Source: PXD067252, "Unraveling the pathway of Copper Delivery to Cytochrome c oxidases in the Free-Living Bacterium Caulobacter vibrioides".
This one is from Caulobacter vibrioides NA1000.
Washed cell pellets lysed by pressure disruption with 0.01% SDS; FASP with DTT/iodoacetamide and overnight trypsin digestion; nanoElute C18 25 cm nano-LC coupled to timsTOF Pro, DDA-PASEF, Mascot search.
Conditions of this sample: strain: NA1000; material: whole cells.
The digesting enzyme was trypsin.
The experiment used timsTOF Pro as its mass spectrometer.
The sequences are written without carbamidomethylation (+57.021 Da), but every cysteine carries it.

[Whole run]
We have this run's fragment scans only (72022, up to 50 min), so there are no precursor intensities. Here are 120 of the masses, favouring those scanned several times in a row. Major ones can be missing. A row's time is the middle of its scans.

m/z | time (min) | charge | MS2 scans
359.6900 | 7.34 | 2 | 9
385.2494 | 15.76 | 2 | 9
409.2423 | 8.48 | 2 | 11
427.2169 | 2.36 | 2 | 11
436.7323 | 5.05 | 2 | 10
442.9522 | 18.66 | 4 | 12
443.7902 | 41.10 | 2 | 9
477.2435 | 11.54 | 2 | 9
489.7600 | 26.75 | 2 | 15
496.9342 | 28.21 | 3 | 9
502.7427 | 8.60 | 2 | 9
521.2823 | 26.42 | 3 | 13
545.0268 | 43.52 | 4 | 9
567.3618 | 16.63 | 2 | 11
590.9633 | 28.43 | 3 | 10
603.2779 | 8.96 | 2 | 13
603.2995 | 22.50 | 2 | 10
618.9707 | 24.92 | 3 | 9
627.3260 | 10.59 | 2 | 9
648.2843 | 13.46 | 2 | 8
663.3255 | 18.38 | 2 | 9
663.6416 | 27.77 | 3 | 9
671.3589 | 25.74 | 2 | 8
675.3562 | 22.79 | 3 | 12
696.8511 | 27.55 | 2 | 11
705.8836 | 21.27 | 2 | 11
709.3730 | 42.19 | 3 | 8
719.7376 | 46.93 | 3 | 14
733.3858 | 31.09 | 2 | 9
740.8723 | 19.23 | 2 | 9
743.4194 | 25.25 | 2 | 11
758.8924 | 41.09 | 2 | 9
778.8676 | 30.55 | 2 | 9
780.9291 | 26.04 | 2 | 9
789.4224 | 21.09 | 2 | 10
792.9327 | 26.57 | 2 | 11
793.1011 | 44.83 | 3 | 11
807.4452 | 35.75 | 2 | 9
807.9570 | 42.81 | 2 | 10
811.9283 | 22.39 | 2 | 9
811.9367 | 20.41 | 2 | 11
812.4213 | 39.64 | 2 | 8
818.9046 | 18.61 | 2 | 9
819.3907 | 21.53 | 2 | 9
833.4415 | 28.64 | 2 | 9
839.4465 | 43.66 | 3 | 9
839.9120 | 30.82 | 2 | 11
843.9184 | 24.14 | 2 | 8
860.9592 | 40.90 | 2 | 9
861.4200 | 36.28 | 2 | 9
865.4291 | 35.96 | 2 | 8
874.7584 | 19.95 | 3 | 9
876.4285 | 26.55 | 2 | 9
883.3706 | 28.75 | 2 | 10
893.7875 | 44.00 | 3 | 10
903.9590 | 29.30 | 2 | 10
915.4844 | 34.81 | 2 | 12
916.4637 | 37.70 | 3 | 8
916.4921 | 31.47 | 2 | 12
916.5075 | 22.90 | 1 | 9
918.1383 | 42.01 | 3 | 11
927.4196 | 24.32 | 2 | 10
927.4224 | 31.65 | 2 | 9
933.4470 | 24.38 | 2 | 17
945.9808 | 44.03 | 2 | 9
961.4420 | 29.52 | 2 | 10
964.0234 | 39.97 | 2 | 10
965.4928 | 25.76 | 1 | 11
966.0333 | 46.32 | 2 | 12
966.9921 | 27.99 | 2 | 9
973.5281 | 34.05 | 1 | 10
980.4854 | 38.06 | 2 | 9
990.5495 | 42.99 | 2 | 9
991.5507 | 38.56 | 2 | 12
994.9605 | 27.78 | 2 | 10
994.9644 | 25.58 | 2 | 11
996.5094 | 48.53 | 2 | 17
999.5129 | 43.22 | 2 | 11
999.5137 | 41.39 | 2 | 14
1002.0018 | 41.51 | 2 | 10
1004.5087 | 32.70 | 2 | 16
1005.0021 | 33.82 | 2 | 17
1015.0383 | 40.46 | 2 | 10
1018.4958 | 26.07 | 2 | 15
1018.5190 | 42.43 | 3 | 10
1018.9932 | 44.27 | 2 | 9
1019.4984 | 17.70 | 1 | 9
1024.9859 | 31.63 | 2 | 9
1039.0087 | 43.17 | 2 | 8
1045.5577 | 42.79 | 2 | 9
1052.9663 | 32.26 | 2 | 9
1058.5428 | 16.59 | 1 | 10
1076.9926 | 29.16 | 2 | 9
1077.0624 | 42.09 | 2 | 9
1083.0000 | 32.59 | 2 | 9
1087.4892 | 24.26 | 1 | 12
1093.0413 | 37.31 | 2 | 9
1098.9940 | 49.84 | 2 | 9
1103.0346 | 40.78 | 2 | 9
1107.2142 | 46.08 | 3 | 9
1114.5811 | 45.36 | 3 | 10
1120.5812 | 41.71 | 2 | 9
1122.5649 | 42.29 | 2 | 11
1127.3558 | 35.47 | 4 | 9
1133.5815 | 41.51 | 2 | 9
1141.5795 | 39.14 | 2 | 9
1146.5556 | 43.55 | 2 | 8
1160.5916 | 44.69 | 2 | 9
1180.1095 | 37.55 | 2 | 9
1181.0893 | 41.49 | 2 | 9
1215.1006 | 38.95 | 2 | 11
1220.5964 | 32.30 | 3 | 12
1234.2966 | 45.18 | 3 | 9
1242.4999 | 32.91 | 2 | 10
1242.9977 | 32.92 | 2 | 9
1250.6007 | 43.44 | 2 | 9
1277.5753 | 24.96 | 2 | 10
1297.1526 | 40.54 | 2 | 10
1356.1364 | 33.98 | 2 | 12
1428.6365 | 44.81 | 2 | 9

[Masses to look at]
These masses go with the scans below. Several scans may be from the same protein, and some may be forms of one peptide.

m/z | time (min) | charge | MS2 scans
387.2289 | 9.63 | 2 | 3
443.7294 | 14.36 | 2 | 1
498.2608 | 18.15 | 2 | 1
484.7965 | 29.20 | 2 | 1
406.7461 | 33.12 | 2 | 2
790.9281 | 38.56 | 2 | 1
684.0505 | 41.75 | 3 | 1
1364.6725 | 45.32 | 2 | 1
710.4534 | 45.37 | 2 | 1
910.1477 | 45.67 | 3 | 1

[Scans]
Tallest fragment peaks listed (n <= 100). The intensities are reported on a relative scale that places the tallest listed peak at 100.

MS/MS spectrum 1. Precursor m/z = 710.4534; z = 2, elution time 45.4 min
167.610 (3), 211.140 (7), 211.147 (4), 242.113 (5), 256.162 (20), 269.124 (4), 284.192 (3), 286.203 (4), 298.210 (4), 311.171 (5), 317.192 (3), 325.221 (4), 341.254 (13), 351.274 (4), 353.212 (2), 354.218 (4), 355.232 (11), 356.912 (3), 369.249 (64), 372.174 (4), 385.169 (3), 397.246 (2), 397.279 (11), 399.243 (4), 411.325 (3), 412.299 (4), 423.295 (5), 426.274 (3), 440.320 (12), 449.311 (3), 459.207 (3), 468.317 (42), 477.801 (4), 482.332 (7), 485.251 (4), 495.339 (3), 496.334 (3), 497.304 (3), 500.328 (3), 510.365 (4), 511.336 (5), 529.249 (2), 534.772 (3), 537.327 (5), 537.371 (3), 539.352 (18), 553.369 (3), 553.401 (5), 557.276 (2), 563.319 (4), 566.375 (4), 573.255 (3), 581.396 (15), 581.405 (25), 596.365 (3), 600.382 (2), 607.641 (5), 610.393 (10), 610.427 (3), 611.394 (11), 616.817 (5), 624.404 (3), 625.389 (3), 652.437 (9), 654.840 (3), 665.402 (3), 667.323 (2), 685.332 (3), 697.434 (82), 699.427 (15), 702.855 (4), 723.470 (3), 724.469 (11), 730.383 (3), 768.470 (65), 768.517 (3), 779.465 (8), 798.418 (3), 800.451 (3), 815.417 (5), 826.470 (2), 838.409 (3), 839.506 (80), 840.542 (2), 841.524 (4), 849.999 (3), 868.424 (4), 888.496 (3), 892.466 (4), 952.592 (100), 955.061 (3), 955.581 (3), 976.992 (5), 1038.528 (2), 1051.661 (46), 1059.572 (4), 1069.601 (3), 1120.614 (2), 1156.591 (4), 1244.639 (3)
Candidate: AAILVIAAPALLQR [secure]
Peaks accounted for: y5 at 600.382, y6 +P at 697.434, y7 +A at 768.470, y8 +A at 839.506, y9 +I at 952.592, y10 +V at 1051.661, b3 +AAI at 256.162, b4 +L at 369.249, b5 +V at 468.317, b6 +I at 581.405, b7 +A at 652.437, b8 +A at 723.470, y4-H2O at 511.336, a4 at 341.254, a5 at 440.320, int AIL at 298.210, int AAPA at 311.171, int LLQ at 355.232, int AILV at 397.279

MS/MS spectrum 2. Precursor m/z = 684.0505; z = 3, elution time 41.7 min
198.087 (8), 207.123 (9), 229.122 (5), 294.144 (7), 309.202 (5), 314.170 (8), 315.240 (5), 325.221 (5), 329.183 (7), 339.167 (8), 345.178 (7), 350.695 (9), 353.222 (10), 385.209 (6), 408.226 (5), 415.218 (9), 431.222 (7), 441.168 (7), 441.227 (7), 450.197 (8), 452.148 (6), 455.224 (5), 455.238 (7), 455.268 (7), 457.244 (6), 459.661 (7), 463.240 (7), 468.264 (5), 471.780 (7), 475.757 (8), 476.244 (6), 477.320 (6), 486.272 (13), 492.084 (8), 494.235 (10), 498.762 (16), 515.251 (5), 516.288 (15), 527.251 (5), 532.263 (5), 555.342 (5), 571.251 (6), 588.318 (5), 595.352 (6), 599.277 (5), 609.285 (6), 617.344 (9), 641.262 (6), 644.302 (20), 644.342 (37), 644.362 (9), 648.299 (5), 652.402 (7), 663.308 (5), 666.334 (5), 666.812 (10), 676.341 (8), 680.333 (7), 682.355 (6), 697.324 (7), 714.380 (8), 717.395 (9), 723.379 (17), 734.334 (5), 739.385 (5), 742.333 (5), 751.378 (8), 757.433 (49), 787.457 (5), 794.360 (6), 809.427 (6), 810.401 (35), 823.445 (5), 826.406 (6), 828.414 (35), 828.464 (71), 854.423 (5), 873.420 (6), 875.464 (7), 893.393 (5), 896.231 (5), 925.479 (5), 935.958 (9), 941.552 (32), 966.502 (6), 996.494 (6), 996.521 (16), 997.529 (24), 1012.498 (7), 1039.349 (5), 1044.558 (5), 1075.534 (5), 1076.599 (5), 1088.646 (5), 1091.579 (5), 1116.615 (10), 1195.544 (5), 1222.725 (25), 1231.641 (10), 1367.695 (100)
Candidate: ALSVNTNQPALIALQNLNR [probable]
Peaks accounted for: y4 at 516.288, y5 +Q at 644.342, y6 +L at 757.433, y7 +A at 828.464, y8 +I at 941.552, y11 +PAL at 1222.725, b8 at 828.414, b9 +P at 925.479, b10 +A at 996.521, y5-NH3 2+ at 314.170, b4-H2O at 353.222, b7-H2O at 682.355, b8-H2O at 810.401, b11-H2O at 1091.579

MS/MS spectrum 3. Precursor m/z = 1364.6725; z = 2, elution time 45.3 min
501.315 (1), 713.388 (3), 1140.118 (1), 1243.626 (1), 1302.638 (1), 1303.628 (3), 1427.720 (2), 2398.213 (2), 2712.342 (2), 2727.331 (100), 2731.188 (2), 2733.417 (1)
Candidate: GWSPQINTGAAVMIPDDYVPDLNVR [uncertain]
Peaks accounted for: y4 at 501.315, y6 +PD at 713.388, y11 at 1302.638, y22 at 2398.213

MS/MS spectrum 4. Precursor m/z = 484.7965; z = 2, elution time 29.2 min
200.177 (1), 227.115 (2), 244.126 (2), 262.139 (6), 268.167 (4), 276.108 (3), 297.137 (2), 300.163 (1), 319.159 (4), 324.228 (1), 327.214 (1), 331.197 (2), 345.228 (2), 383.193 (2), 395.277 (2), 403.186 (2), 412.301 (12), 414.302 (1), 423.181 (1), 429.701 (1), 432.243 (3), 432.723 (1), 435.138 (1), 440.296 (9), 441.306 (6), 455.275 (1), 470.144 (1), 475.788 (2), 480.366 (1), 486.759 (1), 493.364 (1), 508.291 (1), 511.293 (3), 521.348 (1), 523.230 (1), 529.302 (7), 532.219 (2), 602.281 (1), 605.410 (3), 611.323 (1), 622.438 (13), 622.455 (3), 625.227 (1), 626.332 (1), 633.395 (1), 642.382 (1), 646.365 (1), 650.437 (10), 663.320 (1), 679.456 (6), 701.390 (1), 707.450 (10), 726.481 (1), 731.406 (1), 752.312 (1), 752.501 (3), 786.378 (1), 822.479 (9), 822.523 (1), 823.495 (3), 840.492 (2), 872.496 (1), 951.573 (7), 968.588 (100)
Candidate: RLGLPLGDK [secure]
Peaks accounted for: y2 +DK at 262.139, y3 +G at 319.159, y4 +L at 432.243, y5 +P at 529.302, y6 +L at 642.382, b3 +RLG at 327.214, b4 +L at 440.296, b6 +PL at 650.437, b7 +G at 707.450, b8 +D at 822.479, y2-H2O at 244.126, y5-H2O at 511.293, b7-H2O 2+ at 345.228, a4 at 412.301, a6 at 622.438, a7 at 679.456, precursor-H2O 2+ at 475.788, precursor at 968.588, int LPL at 324.228, int PLGD at 383.193

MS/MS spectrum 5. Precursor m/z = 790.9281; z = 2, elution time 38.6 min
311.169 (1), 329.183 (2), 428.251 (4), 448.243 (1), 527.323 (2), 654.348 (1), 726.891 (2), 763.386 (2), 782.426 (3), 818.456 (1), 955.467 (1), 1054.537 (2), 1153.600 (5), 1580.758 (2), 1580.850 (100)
Candidate: no peptide assigned

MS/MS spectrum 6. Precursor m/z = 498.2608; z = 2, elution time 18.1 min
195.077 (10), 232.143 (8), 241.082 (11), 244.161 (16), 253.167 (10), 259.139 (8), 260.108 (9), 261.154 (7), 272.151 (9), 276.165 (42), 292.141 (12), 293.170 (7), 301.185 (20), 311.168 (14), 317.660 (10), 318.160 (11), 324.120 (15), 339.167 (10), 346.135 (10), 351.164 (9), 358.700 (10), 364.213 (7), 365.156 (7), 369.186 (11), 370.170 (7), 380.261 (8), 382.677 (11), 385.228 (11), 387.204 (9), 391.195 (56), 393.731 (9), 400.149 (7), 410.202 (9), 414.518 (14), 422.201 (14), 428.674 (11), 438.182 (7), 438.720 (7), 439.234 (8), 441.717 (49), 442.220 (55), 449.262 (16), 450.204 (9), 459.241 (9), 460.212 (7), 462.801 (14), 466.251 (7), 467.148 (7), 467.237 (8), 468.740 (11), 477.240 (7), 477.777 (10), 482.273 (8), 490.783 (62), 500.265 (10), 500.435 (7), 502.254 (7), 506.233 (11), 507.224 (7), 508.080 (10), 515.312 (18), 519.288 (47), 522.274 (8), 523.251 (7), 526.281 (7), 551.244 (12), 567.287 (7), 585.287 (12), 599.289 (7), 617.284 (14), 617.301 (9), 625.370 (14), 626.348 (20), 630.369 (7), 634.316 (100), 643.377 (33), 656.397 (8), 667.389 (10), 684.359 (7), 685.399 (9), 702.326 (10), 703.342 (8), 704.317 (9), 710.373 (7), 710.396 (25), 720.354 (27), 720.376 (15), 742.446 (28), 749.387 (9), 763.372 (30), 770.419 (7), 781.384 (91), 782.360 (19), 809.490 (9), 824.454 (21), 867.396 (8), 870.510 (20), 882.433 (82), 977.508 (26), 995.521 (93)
Candidate: ITFDKDTR [secure]
Peaks accounted for: y2 +TR at 276.165, y3 +D at 391.195, y4 +K at 519.288, y5 +D at 634.316, y5 2+ at 317.660, y6 +F at 781.384, y7 +T at 882.433, y7 2+ at 441.717, b4 at 477.240, b6 +KD at 720.354, y2-NH3 at 259.139, y4-NH3 at 502.254, y5-NH3 at 617.284, y6-H2O at 763.372, y6-NH3 2+ at 382.677, precursor at 995.521, y7 2+ M+1 at 442.220

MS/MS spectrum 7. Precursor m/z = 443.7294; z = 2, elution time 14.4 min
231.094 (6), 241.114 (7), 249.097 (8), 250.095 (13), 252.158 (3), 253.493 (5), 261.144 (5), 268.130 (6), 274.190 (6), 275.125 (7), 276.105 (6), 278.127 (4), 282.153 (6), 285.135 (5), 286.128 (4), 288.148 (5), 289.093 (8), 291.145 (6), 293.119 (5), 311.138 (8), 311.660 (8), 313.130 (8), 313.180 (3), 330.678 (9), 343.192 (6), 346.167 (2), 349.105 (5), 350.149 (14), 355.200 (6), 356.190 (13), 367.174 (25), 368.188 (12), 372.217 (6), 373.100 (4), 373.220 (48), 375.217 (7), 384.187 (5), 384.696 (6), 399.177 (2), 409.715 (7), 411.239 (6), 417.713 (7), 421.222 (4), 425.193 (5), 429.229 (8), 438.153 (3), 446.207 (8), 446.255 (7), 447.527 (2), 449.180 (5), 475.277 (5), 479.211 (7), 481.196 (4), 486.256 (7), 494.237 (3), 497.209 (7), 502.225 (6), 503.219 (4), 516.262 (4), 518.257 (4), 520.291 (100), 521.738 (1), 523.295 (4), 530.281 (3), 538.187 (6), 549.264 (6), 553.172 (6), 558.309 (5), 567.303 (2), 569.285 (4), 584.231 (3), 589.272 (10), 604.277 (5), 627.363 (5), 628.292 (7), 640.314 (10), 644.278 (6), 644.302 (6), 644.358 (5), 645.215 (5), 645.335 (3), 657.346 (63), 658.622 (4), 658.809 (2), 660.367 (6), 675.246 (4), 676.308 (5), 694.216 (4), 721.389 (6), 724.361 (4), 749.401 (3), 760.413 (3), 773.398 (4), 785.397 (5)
Candidate: TQHFPTR [secure]
Peaks accounted for: y3 +PTR at 373.220, y4 +F at 520.291, y5 +H at 657.346, y6 +Q at 785.397, b3 +TQH at 367.174, y3-NH3 at 356.190, y5-NH3 at 640.314, y6-NH3 2+ at 384.696, b3-NH3 at 350.149, b4-NH3 at 497.209

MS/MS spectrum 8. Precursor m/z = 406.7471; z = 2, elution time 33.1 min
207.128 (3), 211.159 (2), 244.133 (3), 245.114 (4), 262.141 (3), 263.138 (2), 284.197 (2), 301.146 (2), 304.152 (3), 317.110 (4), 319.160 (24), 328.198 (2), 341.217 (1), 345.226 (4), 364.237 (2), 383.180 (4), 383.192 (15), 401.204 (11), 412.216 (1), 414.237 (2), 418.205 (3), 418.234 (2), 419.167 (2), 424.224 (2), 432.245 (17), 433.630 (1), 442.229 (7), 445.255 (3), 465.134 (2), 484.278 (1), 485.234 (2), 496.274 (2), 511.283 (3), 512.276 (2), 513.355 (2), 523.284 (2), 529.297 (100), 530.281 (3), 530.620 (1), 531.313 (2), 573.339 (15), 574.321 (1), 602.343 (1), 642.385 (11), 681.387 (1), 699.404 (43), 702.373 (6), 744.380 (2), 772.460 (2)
Relative to scan 4, this peptide measures about 156.10 Da lighter. Shared peaks include that scan's y2, y3, y4, y5 and y6. Shifted by that mass: scan 4's b4 to 284.197 (b3 here).
Candidate: LGLPLGDK [secure]
Peaks accounted for: y2 +DK at 262.141, y3 +G at 319.160, y4 +L at 432.245, y5 +P at 529.297, y6 +L at 642.385, y7 +G at 699.404, b3 +LGL at 284.197, y2-H2O at 244.133, y2-NH3 at 245.114, y3-H2O at 301.146, y4-H2O at 414.237, y5-H2O at 511.283, y5-NH3 at 512.276, y7-H2O at 681.387, int PLGD at 383.192

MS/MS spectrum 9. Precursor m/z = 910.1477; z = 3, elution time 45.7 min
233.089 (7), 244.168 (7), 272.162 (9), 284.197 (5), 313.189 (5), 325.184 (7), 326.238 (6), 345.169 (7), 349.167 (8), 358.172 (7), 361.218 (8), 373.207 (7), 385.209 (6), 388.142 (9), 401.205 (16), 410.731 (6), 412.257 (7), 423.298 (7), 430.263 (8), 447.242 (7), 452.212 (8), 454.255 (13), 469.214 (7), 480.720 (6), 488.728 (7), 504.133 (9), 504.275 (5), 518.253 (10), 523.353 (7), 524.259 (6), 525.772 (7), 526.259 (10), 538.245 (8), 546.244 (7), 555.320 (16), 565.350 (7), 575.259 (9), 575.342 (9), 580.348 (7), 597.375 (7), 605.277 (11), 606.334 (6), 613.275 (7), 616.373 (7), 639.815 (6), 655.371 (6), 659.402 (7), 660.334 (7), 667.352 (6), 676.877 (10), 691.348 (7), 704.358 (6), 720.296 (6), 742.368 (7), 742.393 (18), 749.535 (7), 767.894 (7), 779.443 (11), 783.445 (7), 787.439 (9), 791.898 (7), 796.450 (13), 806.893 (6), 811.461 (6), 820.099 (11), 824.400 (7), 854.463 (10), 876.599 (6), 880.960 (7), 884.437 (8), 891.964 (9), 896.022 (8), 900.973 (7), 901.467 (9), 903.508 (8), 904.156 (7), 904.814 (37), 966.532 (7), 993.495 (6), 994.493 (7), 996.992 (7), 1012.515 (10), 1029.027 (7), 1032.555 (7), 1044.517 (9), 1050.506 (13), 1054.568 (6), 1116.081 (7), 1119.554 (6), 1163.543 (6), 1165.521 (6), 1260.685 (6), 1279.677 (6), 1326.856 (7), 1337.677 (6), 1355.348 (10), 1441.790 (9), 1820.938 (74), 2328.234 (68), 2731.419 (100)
Candidate: TAVEPDKIAALIEVLDGNHGYALYR [probable]
Peaks accounted for: y6 at 742.393, y8 +NH at 993.495, y9 +G at 1050.506, y10 +D at 1165.521, y11 2+ +L at 639.815, y20 2+ at 1116.081, y21 +P at 2328.234, b3 +TAV at 272.162, b4 +E at 401.205, b6 +PD at 613.275, b8 +KI at 854.463, b11 2+ +AAL at 555.320, y8-NH3 2+ at 488.728, b9-H2O 2+ at 454.255, a3 at 244.168, a4 at 373.207, precursor-H2O 3+ at 904.156, int VLDG at 385.209, y8 M+1 at 994.493

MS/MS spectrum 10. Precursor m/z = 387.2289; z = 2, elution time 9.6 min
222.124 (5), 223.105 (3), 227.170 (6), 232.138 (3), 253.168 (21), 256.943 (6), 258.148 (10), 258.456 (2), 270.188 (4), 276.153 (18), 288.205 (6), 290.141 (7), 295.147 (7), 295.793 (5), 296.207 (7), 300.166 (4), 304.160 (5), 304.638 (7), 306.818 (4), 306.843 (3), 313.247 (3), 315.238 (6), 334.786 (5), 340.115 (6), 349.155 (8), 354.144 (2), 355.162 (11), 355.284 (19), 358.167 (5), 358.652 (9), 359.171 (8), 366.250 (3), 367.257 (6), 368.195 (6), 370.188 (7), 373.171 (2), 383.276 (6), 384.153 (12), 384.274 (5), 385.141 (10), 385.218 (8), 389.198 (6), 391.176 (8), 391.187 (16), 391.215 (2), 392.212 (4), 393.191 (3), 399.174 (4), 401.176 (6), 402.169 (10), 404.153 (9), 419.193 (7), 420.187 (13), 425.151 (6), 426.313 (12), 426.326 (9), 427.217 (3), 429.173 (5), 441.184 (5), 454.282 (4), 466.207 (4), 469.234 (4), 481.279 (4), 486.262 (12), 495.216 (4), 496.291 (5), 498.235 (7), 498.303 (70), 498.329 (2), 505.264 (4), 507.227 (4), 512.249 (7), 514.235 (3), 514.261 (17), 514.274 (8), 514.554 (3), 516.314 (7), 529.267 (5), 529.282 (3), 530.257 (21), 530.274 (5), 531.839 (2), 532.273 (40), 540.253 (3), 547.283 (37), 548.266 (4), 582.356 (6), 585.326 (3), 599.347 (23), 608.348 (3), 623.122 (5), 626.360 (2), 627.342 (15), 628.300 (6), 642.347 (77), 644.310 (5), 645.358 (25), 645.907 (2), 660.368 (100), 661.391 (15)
Candidate: unidentified

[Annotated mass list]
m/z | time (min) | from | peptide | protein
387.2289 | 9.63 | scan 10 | unknown | -
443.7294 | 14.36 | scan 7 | TQHFPTR | bpt
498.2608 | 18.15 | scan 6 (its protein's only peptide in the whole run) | ITFDKDTR | DUF2164 domain-containing protein (A0A0H3C4N2) (rests on one peptide)
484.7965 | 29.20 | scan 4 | RLGLPLGDK | Abi superfamily/CAAX amino terminal protease (A0A0H3IC28)
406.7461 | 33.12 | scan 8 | LGLPLGDK | Abi superfamily/CAAX amino terminal protease (A0A0H3IC28)
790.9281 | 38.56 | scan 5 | unknown | -
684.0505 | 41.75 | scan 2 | ALSVNTNQPALIALQNLNR | fljJ
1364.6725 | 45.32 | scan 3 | GWSPQINTGAAVMIPDDYVPDLNVR (uncertain) | mfd, if the peptide is right
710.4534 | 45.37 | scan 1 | AAILVIAAPALLQR | mfd
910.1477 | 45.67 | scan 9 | TAVEPDKIAALIEVLDGNHGYALYR | Chaperone protein dnaK (A0A0H3C6X4)

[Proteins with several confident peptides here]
- Scans 4 and 8: 2 peptides of Abi superfamily/CAAX amino terminal protease (CCNA_03885, A0A0H3IC28). These scans cover residues 93-101 of its 216 residues.